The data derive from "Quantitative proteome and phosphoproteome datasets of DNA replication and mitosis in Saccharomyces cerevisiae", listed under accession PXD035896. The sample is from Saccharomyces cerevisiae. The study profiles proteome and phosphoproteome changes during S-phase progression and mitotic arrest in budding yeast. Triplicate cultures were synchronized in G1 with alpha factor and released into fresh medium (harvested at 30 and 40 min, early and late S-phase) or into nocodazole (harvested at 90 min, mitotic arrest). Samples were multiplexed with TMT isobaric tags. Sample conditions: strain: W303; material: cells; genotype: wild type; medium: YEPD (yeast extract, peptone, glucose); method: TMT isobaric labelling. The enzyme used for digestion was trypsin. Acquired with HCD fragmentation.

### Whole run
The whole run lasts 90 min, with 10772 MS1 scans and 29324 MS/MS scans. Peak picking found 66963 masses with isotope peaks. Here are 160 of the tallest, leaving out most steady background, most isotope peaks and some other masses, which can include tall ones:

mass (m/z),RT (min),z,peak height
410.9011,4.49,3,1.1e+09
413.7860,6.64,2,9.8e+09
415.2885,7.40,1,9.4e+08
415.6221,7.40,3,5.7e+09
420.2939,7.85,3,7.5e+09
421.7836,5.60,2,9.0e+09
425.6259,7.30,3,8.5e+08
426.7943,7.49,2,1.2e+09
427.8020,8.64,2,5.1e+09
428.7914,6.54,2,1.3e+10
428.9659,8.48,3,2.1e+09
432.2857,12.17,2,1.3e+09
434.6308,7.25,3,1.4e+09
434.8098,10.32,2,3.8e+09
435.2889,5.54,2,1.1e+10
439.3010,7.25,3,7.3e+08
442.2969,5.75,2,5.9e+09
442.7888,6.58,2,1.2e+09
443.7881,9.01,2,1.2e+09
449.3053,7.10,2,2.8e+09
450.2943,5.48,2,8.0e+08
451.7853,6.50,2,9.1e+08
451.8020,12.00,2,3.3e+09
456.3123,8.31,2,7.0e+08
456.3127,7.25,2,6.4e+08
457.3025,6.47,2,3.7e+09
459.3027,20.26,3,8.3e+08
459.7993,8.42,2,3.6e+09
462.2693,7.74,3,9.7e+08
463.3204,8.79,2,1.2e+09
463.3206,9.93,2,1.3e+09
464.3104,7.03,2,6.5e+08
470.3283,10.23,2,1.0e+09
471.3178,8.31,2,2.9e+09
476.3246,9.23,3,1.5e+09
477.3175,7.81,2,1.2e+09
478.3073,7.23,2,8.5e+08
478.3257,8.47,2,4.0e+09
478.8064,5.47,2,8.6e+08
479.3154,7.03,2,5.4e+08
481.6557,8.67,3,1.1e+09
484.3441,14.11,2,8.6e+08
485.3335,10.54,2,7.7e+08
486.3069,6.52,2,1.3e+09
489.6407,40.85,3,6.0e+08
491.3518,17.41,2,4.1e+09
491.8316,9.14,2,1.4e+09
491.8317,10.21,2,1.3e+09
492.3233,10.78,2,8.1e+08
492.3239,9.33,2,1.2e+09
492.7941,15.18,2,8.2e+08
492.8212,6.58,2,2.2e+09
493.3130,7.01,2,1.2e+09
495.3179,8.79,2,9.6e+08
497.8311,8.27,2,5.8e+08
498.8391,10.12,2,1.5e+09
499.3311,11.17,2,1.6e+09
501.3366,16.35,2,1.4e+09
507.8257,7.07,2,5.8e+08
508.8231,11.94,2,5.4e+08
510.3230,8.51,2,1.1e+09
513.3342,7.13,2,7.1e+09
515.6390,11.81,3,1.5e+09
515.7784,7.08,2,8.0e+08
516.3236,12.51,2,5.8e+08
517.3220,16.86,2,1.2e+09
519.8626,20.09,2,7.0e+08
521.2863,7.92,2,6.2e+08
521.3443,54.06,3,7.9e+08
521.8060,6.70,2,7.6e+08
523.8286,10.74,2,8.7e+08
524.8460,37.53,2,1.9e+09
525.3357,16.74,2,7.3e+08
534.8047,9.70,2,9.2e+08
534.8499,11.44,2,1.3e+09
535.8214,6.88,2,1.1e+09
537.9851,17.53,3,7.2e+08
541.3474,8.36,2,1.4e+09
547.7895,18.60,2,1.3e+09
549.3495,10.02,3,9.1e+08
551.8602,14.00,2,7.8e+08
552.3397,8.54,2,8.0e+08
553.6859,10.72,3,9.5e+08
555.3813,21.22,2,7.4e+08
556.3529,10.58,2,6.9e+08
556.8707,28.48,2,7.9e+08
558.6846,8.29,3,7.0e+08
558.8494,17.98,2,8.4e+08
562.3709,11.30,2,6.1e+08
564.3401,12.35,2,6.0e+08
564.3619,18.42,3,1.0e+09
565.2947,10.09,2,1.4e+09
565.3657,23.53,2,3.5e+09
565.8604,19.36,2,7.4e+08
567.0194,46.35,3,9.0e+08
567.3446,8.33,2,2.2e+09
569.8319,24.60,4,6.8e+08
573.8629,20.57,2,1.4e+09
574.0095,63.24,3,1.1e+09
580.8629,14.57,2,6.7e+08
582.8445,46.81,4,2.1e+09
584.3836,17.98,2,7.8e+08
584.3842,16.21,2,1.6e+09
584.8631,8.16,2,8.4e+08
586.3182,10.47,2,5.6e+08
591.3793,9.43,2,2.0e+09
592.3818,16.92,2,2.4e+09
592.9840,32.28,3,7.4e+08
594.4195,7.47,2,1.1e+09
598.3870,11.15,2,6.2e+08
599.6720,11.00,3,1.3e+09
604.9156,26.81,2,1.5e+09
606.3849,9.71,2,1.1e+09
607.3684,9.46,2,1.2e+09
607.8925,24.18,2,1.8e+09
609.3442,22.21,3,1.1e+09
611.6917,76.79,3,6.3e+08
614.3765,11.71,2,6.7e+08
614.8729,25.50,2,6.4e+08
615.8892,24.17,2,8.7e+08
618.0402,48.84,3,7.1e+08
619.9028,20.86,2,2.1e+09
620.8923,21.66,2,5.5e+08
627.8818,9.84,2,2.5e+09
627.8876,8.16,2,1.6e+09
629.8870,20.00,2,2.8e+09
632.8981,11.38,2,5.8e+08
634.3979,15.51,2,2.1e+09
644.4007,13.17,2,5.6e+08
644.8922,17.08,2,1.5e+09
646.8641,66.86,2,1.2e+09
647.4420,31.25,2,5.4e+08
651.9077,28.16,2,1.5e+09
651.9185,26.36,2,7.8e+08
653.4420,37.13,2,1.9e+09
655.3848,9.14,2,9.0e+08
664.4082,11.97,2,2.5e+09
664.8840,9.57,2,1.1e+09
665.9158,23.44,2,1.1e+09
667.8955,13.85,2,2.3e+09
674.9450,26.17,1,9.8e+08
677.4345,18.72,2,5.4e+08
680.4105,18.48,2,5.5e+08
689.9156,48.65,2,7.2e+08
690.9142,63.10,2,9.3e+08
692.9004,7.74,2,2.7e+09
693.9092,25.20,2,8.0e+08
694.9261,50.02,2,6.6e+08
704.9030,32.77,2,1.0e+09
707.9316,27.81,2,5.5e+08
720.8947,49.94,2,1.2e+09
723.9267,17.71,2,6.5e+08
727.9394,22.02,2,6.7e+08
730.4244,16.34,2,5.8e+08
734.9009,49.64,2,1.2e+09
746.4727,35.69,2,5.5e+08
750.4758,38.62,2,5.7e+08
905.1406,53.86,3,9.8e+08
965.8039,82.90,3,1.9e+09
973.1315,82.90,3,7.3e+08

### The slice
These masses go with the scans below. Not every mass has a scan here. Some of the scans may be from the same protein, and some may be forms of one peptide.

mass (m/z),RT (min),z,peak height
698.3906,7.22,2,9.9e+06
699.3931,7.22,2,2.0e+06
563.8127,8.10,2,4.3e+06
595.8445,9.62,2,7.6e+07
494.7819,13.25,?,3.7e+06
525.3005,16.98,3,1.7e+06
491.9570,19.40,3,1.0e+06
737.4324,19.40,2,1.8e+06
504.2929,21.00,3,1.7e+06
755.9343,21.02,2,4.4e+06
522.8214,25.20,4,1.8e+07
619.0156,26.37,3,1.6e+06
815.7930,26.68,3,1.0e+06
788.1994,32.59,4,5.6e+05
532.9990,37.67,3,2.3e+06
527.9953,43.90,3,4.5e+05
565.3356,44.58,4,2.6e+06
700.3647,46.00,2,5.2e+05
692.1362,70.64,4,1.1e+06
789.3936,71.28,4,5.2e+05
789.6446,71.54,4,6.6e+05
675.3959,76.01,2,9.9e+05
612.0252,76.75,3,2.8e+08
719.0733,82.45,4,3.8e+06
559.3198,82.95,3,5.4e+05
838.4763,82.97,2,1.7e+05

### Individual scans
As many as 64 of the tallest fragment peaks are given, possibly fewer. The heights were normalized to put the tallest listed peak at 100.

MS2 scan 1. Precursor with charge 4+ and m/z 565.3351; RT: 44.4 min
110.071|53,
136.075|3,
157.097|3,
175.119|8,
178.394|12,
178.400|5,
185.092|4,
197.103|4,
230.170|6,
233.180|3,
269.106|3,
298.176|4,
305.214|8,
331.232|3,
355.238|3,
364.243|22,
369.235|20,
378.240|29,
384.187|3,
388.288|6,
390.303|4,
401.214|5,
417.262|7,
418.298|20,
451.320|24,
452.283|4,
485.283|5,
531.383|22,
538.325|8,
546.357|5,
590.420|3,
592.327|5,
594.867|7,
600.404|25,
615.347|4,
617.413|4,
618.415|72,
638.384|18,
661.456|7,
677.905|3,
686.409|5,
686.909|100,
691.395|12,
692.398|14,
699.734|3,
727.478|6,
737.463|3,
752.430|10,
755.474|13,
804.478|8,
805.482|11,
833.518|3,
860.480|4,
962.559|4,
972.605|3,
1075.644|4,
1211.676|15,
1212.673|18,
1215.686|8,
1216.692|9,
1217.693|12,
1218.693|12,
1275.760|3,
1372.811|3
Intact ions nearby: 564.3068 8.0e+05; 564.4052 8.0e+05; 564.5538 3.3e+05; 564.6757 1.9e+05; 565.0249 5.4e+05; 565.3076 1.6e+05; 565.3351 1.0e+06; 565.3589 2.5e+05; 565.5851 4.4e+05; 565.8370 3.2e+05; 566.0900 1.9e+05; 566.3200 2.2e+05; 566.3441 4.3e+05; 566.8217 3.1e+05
Matched peaks: 175.119 is y1 +R, 401.214 is y3 +PE, 833.518 is y4 +K[TMTpro], 417.262 is y4++, 962.559 is y5 +E, 1075.644 is y6 +I, 538.325 is y6++, 594.867 is y7++ +L, 1275.760 is y8 +S, 638.384 is y8++, 1372.811 is y9 +P, 686.909 is y9++, 752.430 is y10++ +M, 418.298 is b1 +[TMTpro]-L, 531.383 is b2 +I, 618.415 is b3 +S, 755.474 is b4 +H, 378.240 is b4++, 384.187 is y3-NH3, 677.905 is y9-H2O++, 600.404 is b3-H2O, 737.463 is b4-H2O, 369.235 is b4-H2O++, 390.303 is a1, 590.420 is a3, 727.478 is a4, 157.097 is PS-CO internal, 185.092 is PS internal, 269.106 is HM internal, 298.176 is PSL internal, 972.605 is PSLIEK[TMTpro] internal, 110.071 is imm H, 305.214 is intact tag
Candidates, best first:
1. [TMTpro]-LISHMPSLIEK[TMTpro]PER (confident, 99%)

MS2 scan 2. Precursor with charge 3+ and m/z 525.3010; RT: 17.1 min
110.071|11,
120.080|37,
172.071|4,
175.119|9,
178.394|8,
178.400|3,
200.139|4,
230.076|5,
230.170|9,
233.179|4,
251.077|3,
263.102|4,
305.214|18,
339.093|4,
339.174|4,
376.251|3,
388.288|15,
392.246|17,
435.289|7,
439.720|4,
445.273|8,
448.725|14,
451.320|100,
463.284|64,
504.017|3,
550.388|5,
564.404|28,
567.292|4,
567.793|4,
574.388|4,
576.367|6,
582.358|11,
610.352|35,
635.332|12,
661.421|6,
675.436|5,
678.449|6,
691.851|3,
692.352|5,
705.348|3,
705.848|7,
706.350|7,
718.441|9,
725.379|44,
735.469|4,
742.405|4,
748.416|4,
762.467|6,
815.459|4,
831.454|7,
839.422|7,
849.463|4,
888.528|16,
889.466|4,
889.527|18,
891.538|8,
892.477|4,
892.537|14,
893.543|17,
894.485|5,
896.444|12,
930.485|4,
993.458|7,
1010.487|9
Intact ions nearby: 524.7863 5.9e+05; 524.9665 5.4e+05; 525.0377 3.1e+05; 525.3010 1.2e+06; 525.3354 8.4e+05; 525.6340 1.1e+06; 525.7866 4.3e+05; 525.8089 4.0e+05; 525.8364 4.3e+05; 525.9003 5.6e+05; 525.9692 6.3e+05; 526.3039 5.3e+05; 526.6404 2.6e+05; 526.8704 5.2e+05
Matched peaks: 451.320 is y1 +K[TMTpro], 564.404 is y2 +L, 678.449 is y3 +N, 735.469 is y4 +G, 392.246 is b1 +[TMTpro]-S, 463.284 is b2 +A, 610.352 is b3 +F, 725.379 is b4 +D, 839.422 is b5 +N, 896.444 is b6 +G, 1010.487 is b7 +N, 661.421 is y3-NH3, 718.441 is y4-NH3, 445.273 is b2-H2O, 993.458 is b7-NH3, 435.289 is a2, 582.358 is a3, 172.071 is NG internal, 230.076 is DN internal, 263.102 is FD internal, 120.080 is imm F, 305.214 is intact tag
Candidates, best first:
1. [TMTpro]-SAFDNGNLK[TMTpro] (confident, 99%)

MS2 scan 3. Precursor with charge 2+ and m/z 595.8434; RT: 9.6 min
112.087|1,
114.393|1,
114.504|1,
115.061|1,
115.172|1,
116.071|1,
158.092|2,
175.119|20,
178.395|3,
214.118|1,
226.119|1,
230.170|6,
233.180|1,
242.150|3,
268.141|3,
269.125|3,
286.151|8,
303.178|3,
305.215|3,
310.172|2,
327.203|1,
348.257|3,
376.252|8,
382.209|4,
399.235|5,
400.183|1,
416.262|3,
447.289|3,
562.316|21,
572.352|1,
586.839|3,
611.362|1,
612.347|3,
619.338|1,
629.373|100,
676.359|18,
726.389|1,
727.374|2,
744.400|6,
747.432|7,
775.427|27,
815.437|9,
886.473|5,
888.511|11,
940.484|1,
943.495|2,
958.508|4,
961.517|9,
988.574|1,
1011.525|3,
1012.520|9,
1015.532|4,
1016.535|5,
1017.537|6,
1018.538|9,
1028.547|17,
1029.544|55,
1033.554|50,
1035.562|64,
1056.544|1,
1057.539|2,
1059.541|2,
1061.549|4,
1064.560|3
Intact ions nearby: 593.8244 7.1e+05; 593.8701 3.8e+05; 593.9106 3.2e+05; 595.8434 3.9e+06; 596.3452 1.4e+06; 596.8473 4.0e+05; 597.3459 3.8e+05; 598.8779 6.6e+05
Matched peaks: 175.119 is y1 +R, 303.178 is y2 +Q, 416.262 is y3 +L, 572.352 is y5 +GV, 629.373 is y6 +G, 744.400 is y7 +D, 815.437 is y8 +A, 376.252 is b1 +[TMTpro]-A, 447.289 is b2 +A, 562.316 is b3 +D, 619.338 is b4 +G, 676.359 is b5 +G, 775.427 is b6 +V, 888.511 is b7 +L, 158.092 is y1-NH3, 286.151 is y2-NH3, 399.235 is y3-NH3, 612.347 is y6-NH3, 726.389 is y7-H2O, 727.374 is y7-NH3, 348.257 is a1, 747.432 is a6, 586.839 is precursor-H2O++, 214.118 is GGV internal, 242.150 is LQ internal, 327.203 is GGVL internal, 112.087 is imm R-NH3, 305.215 is intact tag
Candidates, best first:
1. [TMTpro]-AADGGVLQR (confident, 99%)

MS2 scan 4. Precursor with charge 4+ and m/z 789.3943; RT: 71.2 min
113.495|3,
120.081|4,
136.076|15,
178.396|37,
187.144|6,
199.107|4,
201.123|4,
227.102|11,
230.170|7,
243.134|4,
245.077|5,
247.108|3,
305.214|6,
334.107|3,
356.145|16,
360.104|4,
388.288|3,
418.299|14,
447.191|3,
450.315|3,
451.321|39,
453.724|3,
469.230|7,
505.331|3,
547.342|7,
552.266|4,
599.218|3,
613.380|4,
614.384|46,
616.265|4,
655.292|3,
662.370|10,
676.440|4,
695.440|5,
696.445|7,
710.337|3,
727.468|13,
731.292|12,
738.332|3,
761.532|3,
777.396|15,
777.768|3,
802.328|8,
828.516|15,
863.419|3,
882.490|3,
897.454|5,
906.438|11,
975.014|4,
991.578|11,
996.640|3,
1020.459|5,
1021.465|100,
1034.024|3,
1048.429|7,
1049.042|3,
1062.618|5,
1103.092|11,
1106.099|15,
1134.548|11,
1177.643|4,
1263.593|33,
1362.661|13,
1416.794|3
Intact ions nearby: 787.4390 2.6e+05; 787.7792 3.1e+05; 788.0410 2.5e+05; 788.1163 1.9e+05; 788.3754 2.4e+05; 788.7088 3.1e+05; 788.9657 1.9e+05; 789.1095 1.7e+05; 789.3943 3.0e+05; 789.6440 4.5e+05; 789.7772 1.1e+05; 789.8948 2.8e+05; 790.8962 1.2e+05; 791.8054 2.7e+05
Matched peaks: 451.321 is y1 +K[TMTpro], 614.384 is y2 +Y, 727.468 is y3 +L, 828.516 is y4 +T, 991.578 is y5 +Y, 1062.618 is y6 +A, 1177.643 is y7 +D, 418.299 is b1 +[TMTpro]-L, 547.342 is b2 +E, 662.370 is b3 +D, 777.396 is b4 +D, 906.438 is b5 +E, 1021.465 is b6 +D, 1134.548 is b7 +I, 1263.593 is b8 +E, 1362.661 is b9 +V, 199.107 is PE-CO internal, 227.102 is PE internal, 243.134 is IE internal, 245.077 is ED internal, 334.107 is M[Oxidation]DA internal, 356.145 is PEE internal, 360.104 is EDD internal, 447.191 is LM[Oxidation]DA internal, 469.230 is PEEL internal, 616.265 is PEELM[Oxidation] internal, 731.292 is PEELM[Oxidation]D internal, 136.076 is imm Y, 305.214 is intact tag
Candidates, best first:
1. [TMTpro]-LEDDEDIEVPEELM[Oxidation]DAYTLYK[TMTpro] (confident, 99%)

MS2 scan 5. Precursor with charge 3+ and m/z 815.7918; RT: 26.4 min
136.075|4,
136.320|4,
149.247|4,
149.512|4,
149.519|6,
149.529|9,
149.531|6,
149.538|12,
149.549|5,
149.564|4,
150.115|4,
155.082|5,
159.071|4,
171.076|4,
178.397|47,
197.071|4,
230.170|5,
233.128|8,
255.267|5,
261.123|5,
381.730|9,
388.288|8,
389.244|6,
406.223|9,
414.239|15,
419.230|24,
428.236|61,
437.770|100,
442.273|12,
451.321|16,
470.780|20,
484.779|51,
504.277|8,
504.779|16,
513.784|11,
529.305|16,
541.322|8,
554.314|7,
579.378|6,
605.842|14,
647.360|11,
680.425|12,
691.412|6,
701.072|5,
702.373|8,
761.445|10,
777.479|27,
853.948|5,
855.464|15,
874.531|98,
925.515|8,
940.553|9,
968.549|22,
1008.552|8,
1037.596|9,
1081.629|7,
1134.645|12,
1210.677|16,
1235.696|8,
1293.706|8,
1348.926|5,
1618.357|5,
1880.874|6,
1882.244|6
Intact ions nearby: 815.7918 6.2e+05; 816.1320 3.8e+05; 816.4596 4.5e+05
Matched peaks: 451.321 is y1 +K[TMTpro], 579.378 is y2 +Q, 680.425 is y3 +T, 777.479 is y4 +P, 389.244 is y4++, 874.531 is y5 +P, 437.770 is y5++, 1037.596 is y6 +Y, 1134.645 is y7 +P, 1235.696 is y8 +T, 442.273 is b1 +[TMTpro]-H, 529.305 is b2 +S, 855.464 is b5 +PTQ, 428.236 is b5++, 968.549 is b6 +I, 484.779 is b6++, 1081.629 is b7 +I, 541.322 is b7++, 1210.677 is b8 +E, 605.842 is b8++, 419.230 is b5-H2O++, 1293.706 is b9-H2O, 647.360 is b9-H2O++, 940.553 is a6, 233.128 is PY-CO internal, 261.123 is PY internal, 136.075 is imm Y
Candidates, best first:
1. [TMTpro]-HSPTQIIETPYPPTQK[TMTpro] (confident, 99%)

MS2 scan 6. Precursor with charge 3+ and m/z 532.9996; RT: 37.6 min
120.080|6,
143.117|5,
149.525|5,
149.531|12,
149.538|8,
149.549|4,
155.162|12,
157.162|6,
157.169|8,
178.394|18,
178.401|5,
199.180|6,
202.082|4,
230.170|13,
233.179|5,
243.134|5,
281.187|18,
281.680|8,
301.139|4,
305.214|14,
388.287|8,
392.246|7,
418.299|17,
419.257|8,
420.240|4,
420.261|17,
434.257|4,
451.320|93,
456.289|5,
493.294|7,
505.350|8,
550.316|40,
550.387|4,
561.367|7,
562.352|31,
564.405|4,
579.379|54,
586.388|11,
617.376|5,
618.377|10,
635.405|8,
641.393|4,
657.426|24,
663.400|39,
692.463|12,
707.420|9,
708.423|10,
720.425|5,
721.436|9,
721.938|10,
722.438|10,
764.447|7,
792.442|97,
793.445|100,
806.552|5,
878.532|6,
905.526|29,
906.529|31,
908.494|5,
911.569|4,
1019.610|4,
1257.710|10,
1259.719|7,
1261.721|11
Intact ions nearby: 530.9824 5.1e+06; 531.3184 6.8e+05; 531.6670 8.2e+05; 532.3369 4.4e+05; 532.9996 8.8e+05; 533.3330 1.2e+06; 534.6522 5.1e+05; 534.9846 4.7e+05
Matched peaks: 451.320 is y1 +K[TMTpro], 579.379 is y2 +Q, 692.463 is y3 +L, 392.246 is b1 +[TMTpro]-S, 493.294 is b2 +T, 550.316 is b3 +G, 663.400 is b4 +L, 792.442 is b5 +E, 905.526 is b6 +L, 561.367 is y2-H2O, 562.352 is y2-NH3, 281.680 is y2-NH3++, 635.405 is a4, 764.447 is a5, 243.134 is LE internal, 305.214 is intact tag, 793.445 is b5 13C, 906.529 is b6 13C
Candidates, best first:
1. [TMTpro]-STGLELLQK[TMTpro] (confident, 99%)

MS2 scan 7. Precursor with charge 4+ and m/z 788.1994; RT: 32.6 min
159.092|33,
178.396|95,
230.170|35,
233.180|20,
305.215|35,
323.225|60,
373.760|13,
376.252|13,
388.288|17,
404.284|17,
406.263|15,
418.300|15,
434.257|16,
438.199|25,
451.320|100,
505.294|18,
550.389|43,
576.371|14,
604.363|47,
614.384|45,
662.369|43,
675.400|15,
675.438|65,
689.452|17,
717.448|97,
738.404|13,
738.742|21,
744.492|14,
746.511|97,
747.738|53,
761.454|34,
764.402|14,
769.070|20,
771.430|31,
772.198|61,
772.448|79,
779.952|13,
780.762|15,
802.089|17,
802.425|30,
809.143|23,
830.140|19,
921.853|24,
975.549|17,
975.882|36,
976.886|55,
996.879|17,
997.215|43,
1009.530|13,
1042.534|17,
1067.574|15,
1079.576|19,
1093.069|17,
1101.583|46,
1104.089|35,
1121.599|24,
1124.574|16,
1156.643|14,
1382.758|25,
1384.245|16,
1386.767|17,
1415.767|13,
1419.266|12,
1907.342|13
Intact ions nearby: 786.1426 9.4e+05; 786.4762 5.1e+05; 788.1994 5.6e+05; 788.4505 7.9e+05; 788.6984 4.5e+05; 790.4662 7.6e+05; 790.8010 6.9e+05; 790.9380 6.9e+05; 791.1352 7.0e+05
Matched peaks: none
Candidates, best first: no confident match

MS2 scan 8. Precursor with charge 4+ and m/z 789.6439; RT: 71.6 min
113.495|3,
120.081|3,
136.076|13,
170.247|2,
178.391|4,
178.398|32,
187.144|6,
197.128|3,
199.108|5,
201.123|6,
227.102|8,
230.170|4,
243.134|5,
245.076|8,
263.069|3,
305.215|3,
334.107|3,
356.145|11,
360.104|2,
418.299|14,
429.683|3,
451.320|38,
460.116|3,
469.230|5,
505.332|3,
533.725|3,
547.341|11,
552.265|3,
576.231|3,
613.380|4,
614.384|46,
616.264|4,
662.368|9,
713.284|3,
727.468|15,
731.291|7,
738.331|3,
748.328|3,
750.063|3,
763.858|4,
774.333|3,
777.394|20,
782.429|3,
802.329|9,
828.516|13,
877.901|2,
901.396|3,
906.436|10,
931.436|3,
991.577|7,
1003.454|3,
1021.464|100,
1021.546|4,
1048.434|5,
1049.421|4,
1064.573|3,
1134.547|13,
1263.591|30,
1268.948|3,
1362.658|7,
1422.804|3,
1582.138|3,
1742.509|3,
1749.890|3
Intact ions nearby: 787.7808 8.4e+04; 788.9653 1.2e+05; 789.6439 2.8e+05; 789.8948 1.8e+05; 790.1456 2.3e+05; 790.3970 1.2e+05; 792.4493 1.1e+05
Matched peaks: 451.320 is y1 +K[TMTpro], 614.384 is y2 +Y, 727.468 is y3 +L, 828.516 is y4 +T, 991.577 is y5 +Y, 418.299 is b1 +[TMTpro]-L, 547.341 is b2 +E, 662.368 is b3 +D, 777.394 is b4 +D, 906.436 is b5 +E, 1021.464 is b6 +D, 1134.547 is b7 +I, 1263.591 is b8 +E, 1362.658 is b9 +V, 1003.454 is b6-H2O, 197.128 is VP internal, 199.108 is PE-CO internal, 227.102 is PE internal, 243.134 is IE internal, 245.076 is ED internal, 263.069 is M[Oxidation]D internal, 334.107 is M[Oxidation]DA internal, 356.145 is PEE internal, 360.104 is EDD internal, 469.230 is PEEL internal, 616.264 is PEELM[Oxidation] internal, 731.291 is PEELM[Oxidation]D internal, 136.076 is imm Y, 305.215 is intact tag
Candidates, best first:
1. [TMTpro]-LEDDEDIEVPEELM[Oxidation]DAYTLYK[TMTpro] picked at isotope +1 (confident, 99%)

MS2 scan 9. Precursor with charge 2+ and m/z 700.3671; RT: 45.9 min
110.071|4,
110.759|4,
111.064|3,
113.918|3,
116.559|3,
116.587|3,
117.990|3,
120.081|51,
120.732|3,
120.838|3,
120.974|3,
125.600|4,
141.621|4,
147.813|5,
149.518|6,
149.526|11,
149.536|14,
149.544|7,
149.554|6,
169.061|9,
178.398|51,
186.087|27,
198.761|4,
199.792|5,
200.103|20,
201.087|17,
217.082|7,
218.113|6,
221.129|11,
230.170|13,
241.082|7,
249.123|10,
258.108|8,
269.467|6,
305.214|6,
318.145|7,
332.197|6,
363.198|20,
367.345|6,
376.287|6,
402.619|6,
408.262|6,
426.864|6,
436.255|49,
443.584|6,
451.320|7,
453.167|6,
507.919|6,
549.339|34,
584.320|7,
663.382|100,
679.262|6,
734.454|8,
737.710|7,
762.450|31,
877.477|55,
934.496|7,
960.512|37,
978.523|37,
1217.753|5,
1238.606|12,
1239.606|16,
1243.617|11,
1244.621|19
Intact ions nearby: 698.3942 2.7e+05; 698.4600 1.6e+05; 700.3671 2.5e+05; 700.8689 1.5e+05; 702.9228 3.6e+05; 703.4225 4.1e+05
Matched peaks: 218.113 is y2 +QA, 436.255 is b1 +[TMTpro]-M, 549.339 is b2 +L, 663.382 is b3 +N, 762.450 is b4 +V, 877.477 is b5 +D, 978.523 is b6 +T, 200.103 is y2-H2O, 201.087 is y2-NH3, 258.108 is y3-NH3, 960.512 is b6-H2O, 408.262 is a1, 734.454 is a4, 186.087 is GQ internal, 217.082 is DT internal, 221.129 is TF-CO internal, 249.123 is TF internal, 120.081 is imm F, 305.214 is intact tag
Candidates, best first:
1. [TMTpro]-MLNVDTFGQA (confident, 99%)

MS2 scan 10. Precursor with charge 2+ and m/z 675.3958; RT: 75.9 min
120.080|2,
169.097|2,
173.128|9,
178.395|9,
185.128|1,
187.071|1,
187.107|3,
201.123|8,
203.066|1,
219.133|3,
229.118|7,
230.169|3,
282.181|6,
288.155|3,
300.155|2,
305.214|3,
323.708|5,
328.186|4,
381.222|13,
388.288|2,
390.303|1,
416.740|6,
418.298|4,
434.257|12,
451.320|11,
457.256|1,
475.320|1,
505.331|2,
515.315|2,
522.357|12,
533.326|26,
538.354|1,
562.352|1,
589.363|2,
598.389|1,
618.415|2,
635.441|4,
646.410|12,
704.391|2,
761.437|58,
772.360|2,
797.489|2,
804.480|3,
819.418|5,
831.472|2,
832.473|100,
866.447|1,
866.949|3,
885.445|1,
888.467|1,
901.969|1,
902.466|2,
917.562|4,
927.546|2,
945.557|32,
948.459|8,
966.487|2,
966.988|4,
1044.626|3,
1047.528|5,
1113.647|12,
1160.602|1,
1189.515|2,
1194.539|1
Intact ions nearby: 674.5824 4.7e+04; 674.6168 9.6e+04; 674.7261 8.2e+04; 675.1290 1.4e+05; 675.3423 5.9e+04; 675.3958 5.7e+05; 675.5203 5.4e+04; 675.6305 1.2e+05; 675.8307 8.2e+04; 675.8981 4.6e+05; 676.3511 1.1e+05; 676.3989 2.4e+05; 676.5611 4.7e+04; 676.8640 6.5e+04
Matched peaks: 219.133 is y2 +LS, 434.257 is b1 +[TMTpro]-E, 533.326 is b2 +V, 646.410 is b3 +I, 761.437 is b4 +D, 832.473 is b5 +A, 945.557 is b6 +L, 1044.626 is b7 +V, 201.123 is y2-H2O, 288.155 is y3-H2O, 515.315 is b2-H2O, 927.546 is b6-H2O, 1113.647 is b8-H2O, 505.331 is a2, 618.415 is a3, 804.480 is a5, 917.562 is a6, 169.097 is VS-H2O internal, 185.128 is AL internal, 187.071 is DA internal, 187.107 is VS internal, 229.118 is ID internal, 300.155 is IDA internal, 328.186 is VID internal, 305.214 is intact tag
Candidates, best first:
1. [TMTpro]-EVIDALVSLS (confident, 99%)

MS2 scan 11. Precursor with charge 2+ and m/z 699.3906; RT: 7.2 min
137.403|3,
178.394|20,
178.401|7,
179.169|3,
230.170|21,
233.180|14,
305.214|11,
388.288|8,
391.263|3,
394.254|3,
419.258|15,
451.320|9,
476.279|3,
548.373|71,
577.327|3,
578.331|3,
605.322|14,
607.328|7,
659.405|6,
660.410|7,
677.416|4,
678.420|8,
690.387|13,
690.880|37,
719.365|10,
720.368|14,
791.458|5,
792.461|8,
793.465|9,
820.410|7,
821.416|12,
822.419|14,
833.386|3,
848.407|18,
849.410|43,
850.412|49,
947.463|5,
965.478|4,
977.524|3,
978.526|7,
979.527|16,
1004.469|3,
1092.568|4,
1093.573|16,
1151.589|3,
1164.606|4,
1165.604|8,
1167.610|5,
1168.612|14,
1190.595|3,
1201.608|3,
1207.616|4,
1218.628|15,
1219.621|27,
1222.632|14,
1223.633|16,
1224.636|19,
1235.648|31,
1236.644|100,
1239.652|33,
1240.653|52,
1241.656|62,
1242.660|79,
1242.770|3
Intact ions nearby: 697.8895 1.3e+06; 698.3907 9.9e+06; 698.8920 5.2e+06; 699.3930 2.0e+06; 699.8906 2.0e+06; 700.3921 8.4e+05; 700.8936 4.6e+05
Matched peaks: 451.320 is y1 +K[TMTpro], 548.373 is y2 +P, 677.416 is y3 +E, 791.458 is y4 +N, 977.524 is y6 +GE, 419.258 is b1 +[TMTpro]-N, 476.279 is b2 +G, 605.322 is b3 +E, 719.365 is b4 +N, 848.407 is b5 +E, 659.405 is y3-H2O, 391.263 is a1, 577.327 is a3, 820.410 is a5, 305.214 is intact tag, 578.331 is a3 13C, 660.410 is y3-H2O 13C, 678.420 is y3 13C, 720.368 is b4 13C, 792.461 is y4 13C, 793.465 is y4 13C2, 821.416 is a5 13C, 822.419 is a5 13C2, 849.410 is b5 13C, 850.412 is b5 13C2, 978.526 is y6 13C, 979.527 is y6 13C2
Candidates, best first:
1. [TMTpro]-NGENEPK[TMTpro] picked at isotope +2 (confident, 99%)

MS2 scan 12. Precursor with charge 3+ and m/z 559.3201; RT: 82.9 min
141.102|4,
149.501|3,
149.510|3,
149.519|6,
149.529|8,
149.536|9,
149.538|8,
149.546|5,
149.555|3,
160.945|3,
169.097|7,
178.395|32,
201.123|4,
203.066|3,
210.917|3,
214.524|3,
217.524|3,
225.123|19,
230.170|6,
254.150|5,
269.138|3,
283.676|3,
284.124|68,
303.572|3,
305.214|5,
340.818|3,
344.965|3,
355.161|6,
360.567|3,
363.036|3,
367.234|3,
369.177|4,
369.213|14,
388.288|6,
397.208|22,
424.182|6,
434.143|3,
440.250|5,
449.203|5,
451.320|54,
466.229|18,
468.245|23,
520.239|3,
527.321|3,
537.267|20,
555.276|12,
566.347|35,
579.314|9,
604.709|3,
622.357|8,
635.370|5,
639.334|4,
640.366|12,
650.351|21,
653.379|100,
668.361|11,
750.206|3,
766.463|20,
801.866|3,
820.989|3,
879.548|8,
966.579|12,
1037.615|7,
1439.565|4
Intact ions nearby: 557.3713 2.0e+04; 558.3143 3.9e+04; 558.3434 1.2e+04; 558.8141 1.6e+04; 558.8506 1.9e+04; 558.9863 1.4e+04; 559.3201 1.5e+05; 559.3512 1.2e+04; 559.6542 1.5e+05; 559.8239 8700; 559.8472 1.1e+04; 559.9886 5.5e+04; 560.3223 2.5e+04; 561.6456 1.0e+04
Matched peaks: 451.320 is y1 +K[TMTpro], 566.347 is y2 +D, 283.676 is y2++, 653.379 is y3 +S, 766.463 is y4 +I, 879.548 is y5 +L, 966.579 is y6 +S, 1037.615 is y7 +A, 639.334 is b6, 635.370 is y3-H2O, 225.123 is b2-H2O, 284.124 is PAD internal, 397.208 is IPAD internal, 468.245 is PADIA internal, 555.276 is PADIAS internal, 305.214 is intact tag
Candidates, best first:
1. [Acetyl]-SIPADIASLISDK[TMTpro] (confident, 99%)

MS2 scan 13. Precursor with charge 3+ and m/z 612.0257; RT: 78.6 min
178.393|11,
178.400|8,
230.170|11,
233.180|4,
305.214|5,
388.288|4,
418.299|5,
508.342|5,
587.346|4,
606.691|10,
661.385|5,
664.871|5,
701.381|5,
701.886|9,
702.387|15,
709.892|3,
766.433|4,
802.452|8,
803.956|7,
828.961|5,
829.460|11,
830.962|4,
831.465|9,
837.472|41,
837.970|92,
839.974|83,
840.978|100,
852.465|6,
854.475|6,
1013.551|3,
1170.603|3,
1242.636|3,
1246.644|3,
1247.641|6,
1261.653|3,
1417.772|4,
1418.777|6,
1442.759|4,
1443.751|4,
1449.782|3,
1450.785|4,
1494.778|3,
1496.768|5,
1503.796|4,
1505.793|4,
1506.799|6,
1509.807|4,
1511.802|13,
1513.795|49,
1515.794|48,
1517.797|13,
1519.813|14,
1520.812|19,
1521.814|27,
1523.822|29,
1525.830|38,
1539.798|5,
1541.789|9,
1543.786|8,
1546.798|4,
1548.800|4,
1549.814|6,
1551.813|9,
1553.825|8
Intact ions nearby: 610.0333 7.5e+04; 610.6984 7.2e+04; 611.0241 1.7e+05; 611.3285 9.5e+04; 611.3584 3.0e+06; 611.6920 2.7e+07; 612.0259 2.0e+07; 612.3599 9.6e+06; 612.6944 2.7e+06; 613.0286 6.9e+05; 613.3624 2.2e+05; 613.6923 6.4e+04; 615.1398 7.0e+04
Matched peaks: none
Candidates, best first: unassigned

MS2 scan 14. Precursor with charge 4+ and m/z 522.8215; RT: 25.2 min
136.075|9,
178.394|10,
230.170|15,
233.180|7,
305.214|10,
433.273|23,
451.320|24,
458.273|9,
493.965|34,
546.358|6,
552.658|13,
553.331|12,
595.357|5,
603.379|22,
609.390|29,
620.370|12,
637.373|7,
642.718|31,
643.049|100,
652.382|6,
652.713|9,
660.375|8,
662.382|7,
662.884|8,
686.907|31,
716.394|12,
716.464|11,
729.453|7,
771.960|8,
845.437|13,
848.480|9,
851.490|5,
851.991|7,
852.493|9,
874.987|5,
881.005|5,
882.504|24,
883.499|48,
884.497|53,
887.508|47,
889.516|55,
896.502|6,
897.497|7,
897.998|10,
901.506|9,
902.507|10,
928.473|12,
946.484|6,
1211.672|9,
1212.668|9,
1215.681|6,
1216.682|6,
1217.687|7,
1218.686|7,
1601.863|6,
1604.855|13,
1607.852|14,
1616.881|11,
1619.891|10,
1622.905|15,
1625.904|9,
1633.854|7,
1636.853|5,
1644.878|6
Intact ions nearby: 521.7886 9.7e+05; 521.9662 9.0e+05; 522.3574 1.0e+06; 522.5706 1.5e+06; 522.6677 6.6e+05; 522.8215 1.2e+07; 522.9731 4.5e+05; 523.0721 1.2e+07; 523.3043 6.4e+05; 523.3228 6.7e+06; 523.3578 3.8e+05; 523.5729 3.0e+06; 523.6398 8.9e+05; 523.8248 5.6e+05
Matched peaks: none
Candidates, best first: not identified

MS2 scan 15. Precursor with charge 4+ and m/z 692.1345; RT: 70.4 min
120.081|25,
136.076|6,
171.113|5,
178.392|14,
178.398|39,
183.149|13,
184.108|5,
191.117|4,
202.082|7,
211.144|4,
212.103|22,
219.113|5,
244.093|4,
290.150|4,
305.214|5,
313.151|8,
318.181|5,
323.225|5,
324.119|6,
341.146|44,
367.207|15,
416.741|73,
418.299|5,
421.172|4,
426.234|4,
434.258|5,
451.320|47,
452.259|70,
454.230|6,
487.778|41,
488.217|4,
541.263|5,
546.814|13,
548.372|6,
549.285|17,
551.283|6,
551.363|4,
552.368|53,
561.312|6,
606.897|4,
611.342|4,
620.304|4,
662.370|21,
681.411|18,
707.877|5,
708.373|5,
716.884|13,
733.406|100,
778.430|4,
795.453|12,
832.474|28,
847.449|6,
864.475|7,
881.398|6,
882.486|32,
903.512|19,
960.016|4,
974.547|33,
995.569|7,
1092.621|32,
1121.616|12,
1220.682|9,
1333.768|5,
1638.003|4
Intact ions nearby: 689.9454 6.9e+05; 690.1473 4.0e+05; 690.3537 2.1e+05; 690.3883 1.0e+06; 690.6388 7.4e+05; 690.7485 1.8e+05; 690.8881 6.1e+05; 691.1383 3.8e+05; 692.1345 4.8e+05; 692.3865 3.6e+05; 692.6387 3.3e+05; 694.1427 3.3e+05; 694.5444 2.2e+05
Matched peaks: 451.320 is y1 +K[TMTpro], 552.368 is y2 +T, 681.411 is y3 +E, 795.453 is y4 +N, 882.486 is y5 +S, 995.569 is y6 +I, 1092.621 is y7 +P, 546.814 is y7++, 611.342 is y8++ +E, 716.884 is y10++ +PN, 434.258 is b1 +[TMTpro]-E, 549.285 is b2 +D, 662.370 is b3 +I, 733.406 is b4 +A, 832.474 is b5 +V, 903.512 is b6 +A, 974.547 is b7 +A, 1121.616 is b8 +F, 1220.682 is b9 +V, 1333.768 is b10 +L, 778.430 is y4-NH3, 864.475 is y5-H2O, 707.877 is y10-H2O++, 708.373 is y10-NH3++, 171.113 is AV internal, 183.149 is LP-CO internal, 184.108 is PN-CO internal, 191.117 is AF-CO internal, 202.082 is SN internal, 211.144 is LP internal, 212.103 is PN internal, 219.113 is AF internal, 244.093 is NE internal, 290.150 is AAF internal, 318.181 is AFV internal, 341.146 is PNE internal, 454.230 is LPNE internal, 541.263 is PISNE internal, 551.283 is PNEPI internal, 120.081 is imm F, 305.214 is intact tag
Candidates, best first:
1. [TMTpro]-EDIAVAAFVLPNEPISNETK[TMTpro] (confident, 99%)

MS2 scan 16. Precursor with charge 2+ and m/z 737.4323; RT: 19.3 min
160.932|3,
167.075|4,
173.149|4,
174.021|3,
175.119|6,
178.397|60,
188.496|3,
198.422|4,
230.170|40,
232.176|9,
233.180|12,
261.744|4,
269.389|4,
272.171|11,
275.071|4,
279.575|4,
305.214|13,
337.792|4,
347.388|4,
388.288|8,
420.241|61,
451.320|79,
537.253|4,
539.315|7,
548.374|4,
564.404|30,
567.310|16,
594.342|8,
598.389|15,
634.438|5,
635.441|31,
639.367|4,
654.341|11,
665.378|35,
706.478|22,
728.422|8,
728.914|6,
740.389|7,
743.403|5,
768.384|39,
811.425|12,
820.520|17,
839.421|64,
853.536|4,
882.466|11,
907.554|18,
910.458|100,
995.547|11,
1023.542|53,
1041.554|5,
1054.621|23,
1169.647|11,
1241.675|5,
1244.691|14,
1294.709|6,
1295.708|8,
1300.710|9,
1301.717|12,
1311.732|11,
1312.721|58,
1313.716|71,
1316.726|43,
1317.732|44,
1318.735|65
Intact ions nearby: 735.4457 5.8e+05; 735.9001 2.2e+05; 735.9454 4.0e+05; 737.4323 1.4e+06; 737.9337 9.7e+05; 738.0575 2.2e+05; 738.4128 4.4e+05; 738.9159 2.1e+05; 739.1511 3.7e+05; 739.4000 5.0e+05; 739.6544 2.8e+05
Matched peaks: 451.320 is y1 +K[TMTpro], 564.404 is y2 +I, 635.441 is y3 +A, 706.478 is y4 +A, 820.520 is y5 +N, 907.554 is y6 +S, 1054.621 is y7 +F, 420.241 is b1 +[TMTpro]-D, 567.310 is b2 +F, 654.341 is b3 +S, 768.384 is b4 +N, 839.421 is b5 +A, 910.458 is b6 +A, 1023.542 is b7 +I, 539.315 is a2, 740.389 is a4, 811.425 is a5, 882.466 is a6, 995.547 is a7, 728.422 is precursor-H2O++, 728.914 is precursor-NH3++, 305.214 is intact tag
Candidates, best first:
1. [TMTpro]-DFSNAAIK[TMTpro] (confident, 99%)

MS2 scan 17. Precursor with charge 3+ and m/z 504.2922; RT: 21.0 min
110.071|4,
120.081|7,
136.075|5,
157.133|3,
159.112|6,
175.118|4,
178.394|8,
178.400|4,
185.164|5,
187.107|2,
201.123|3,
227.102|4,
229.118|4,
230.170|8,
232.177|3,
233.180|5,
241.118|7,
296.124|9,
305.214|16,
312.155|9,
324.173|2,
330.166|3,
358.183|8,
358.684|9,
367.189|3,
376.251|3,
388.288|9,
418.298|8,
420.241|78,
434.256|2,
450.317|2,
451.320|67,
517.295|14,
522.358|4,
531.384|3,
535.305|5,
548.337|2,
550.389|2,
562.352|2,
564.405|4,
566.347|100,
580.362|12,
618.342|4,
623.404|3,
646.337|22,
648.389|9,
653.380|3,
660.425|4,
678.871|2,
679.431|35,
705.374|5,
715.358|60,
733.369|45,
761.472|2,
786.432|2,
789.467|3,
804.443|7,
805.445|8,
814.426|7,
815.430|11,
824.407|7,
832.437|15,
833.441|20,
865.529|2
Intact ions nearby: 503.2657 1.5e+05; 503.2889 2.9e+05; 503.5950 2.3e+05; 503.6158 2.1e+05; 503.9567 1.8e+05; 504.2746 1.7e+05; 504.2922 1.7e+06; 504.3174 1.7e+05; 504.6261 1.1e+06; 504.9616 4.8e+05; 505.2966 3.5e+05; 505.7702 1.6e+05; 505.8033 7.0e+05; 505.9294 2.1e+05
Matched peaks: 451.320 is y1 +K[TMTpro], 566.347 is y2 +D, 679.431 is y3 +I, 865.529 is y5 +SV, 420.241 is b1 +[TMTpro]-D, 517.295 is b2 +P, 646.337 is b3 +E, 733.369 is b4 +S, 832.437 is b5 +V, 548.337 is y2-H2O, 761.472 is y4-NH3, 715.358 is b4-H2O, 814.426 is b5-H2O, 618.342 is a3, 705.374 is a4, 804.443 is a5, 159.112 is SV-CO internal, 187.107 is SV internal, 201.123 is ID-CO internal, 227.102 is PE internal, 229.118 is ID internal, 305.214 is intact tag
Candidates, best first:
1. [TMTpro]-DPESVIDK[TMTpro] (confident, 99%)

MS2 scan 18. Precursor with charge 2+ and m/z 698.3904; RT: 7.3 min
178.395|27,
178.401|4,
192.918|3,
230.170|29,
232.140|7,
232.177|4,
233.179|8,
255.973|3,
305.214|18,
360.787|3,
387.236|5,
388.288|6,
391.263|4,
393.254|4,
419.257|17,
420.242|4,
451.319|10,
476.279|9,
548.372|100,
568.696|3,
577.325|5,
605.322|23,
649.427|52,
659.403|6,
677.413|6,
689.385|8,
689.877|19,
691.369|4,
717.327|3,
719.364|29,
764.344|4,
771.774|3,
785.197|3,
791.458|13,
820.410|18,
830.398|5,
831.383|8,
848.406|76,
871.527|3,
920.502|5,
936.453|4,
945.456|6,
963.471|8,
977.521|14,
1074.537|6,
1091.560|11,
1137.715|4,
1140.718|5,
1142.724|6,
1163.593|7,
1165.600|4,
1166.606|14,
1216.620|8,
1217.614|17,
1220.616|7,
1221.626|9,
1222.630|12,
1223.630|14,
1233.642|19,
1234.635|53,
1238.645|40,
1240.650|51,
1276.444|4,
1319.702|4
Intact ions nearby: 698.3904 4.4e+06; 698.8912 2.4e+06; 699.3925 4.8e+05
Matched peaks: 451.319 is y1 +K[TMTpro], 548.372 is y2 +P, 677.413 is y3 +E, 791.458 is y4 +N, 920.502 is y5 +E, 977.521 is y6 +G, 419.257 is b1 +[TMTpro]-N, 476.279 is b2 +G, 605.322 is b3 +E, 719.364 is b4 +N, 848.406 is b5 +E, 945.456 is b6 +P, 659.403 is y3-H2O, 830.398 is b5-H2O, 831.383 is b5-NH3, 391.263 is a1, 577.325 is a3, 691.369 is a4, 820.410 is a5, 689.385 is precursor-H2O++, 689.877 is precursor-NH3++, 305.214 is intact tag
Candidates, best first:
1. [TMTpro]-NGENEPK[TMTpro] (confident, 99%)

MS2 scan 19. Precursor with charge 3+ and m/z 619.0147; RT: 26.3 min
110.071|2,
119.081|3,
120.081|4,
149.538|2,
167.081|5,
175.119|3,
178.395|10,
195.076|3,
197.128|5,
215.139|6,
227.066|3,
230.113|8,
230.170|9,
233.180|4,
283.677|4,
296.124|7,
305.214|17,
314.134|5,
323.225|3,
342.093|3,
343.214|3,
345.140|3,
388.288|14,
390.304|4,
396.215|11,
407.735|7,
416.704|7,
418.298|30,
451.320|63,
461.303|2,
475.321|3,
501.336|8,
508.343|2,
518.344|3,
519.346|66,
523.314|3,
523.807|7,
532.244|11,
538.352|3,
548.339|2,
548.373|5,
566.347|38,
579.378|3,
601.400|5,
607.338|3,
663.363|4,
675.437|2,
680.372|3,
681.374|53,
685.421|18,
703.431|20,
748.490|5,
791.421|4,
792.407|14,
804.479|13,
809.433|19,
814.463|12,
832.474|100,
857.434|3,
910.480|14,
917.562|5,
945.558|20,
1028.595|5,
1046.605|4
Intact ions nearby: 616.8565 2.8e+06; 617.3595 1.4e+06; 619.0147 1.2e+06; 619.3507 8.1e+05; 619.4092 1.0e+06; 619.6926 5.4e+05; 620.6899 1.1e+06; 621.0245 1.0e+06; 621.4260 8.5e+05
Matched peaks: 451.320 is y1 +K[TMTpro], 566.347 is y2 +D, 283.677 is y2++, 681.374 is y3 +D, 809.433 is y4 +Q, 910.480 is y5 +T, 418.298 is b1 +[TMTpro]-I, 519.346 is b2 +T, 703.431 is b4 +PS, 832.474 is b5 +E, 945.558 is b6 +L, 1046.605 is b7 +T, 548.339 is y2-H2O, 663.363 is y3-H2O, 791.421 is y4-H2O, 792.407 is y4-NH3, 396.215 is y4-H2O++, 501.336 is b2-H2O, 685.421 is b4-H2O, 814.463 is b5-H2O, 1028.595 is b7-H2O, 390.304 is a1, 675.437 is a4, 804.479 is a5, 917.562 is a6, 197.128 is LT-H2O internal, 215.139 is LT internal, 230.113 is TQ internal, 296.124 is PSE-H2O internal, 314.134 is PSE internal, 345.140 is TQD internal, 305.214 is intact tag
Candidates, best first:
1. [TMTpro]-ITPSELTQDDK[TMTpro] (confident, 99%)

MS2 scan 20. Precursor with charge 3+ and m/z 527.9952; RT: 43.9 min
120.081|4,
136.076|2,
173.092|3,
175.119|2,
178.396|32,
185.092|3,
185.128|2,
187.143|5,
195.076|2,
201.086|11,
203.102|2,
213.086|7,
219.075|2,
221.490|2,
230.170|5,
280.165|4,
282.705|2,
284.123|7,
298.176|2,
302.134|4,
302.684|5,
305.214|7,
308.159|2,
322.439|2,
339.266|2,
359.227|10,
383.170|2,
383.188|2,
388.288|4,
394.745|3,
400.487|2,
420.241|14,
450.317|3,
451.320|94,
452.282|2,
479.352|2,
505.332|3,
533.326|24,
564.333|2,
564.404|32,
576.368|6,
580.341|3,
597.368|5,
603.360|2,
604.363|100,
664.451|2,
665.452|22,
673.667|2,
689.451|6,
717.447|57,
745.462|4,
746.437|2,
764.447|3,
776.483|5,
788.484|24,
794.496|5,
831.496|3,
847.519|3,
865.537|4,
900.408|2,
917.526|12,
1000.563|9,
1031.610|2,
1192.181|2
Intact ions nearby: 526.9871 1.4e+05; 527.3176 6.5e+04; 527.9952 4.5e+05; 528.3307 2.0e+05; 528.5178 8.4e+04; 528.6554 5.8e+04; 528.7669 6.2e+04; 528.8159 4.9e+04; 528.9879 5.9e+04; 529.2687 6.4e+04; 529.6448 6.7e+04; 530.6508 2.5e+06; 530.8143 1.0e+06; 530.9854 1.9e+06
Matched peaks: 451.320 is y1 +K[TMTpro], 564.404 is y2 +L, 282.705 is y2++, 665.452 is y3 +T, 794.496 is y4 +E, 865.537 is y5 +A, 420.241 is b1 +[TMTpro]-D, 533.326 is b2 +L, 604.363 is b3 +A, 717.447 is b4 +L, 788.484 is b5 +A, 917.526 is b6 +E, 776.483 is y4-H2O, 847.519 is y5-H2O, 1000.563 is b7-H2O, 505.332 is a2, 576.368 is a3, 689.451 is a4, 173.092 is AE-CO internal, 185.128 is LA internal, 201.086 is AE internal, 284.123 is AET-H2O internal, 302.134 is AET internal, 305.214 is intact tag
Candidates, best first:
1. [TMTpro]-DLALAETLK[TMTpro] (confident, 99%)

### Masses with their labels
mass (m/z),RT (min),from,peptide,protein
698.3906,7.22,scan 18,[TMTpro]-NGENEPK[TMTpro],SCD6
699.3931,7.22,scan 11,[TMTpro]-NGENEPK[TMTpro] picked at isotope +2,SCD6
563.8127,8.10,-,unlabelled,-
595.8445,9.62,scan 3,[TMTpro]-AADGGVLQR,RIB3
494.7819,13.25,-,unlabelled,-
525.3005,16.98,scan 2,[TMTpro]-SAFDNGNLK[TMTpro],APA1
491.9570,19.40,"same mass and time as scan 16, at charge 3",[TMTpro]-DFSNAAIK[TMTpro],NUC1
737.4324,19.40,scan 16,[TMTpro]-DFSNAAIK[TMTpro],NUC1
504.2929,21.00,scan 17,[TMTpro]-DPESVIDK[TMTpro],IES5
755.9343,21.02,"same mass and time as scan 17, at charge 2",[TMTpro]-DPESVIDK[TMTpro],IES5
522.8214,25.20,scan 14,unlabelled,-
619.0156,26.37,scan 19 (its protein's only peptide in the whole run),[TMTpro]-ITPSELTQDDK[TMTpro],KRE9 (rests on one peptide)
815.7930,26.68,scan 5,[TMTpro]-HSPTQIIETPYPPTQK[TMTpro],NUC1
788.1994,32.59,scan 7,unlabelled,-
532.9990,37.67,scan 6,[TMTpro]-STGLELLQK[TMTpro],NUC1
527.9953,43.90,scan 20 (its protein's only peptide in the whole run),[TMTpro]-DLALAETLK[TMTpro],SRP68 (rests on one peptide)
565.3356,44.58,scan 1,[TMTpro]-LISHMPSLIEK[TMTpro]PER,APA1
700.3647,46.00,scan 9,[TMTpro]-MLNVDTFGQA,SCD6
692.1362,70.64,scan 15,[TMTpro]-EDIAVAAFVLPNEPISNETK[TMTpro],NUC1
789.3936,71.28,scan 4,[TMTpro]-LEDDEDIEVPEELM[Oxidation]DAYTLYK[TMTpro],IES5
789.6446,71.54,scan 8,[TMTpro]-LEDDEDIEVPEELM[Oxidation]DAYTLYK[TMTpro] picked at isotope +1,IES5
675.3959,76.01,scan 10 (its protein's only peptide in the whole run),[TMTpro]-EVIDALVSLS,AIM46 (rests on one peptide)
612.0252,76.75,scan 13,unlabelled,-
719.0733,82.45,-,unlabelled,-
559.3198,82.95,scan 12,[Acetyl]-SIPADIASLISDK[TMTpro],APA1
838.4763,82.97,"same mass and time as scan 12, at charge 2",[Acetyl]-SIPADIASLISDK[TMTpro],APA1

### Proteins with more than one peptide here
- Scans 1, 2 and 12: 3 peptides of Protein APA1 (APA1, P16550). These scans cover residues 2-14, 17-25 and 44-57 of its 321 residues.
- Scans 4, 8 and 17: 2 peptides of Ino eighty subunit 5 (IES5, P40060). These scans cover residues 5-12 and 93-113 of its 125 residues.
- Scans 5, 6, 15 and 16: 4 peptides of Mitochondrial nuclease (NUC1, P08466). These scans cover residues 27-42, 245-264, 278-286 and 307-314 of its 329 residues.
- Scans 9, 11 and 18: 2 peptides of Protein SCD6 (SCD6, P45978). These scans cover residues 171-177 and 270-279 of its 349 residues.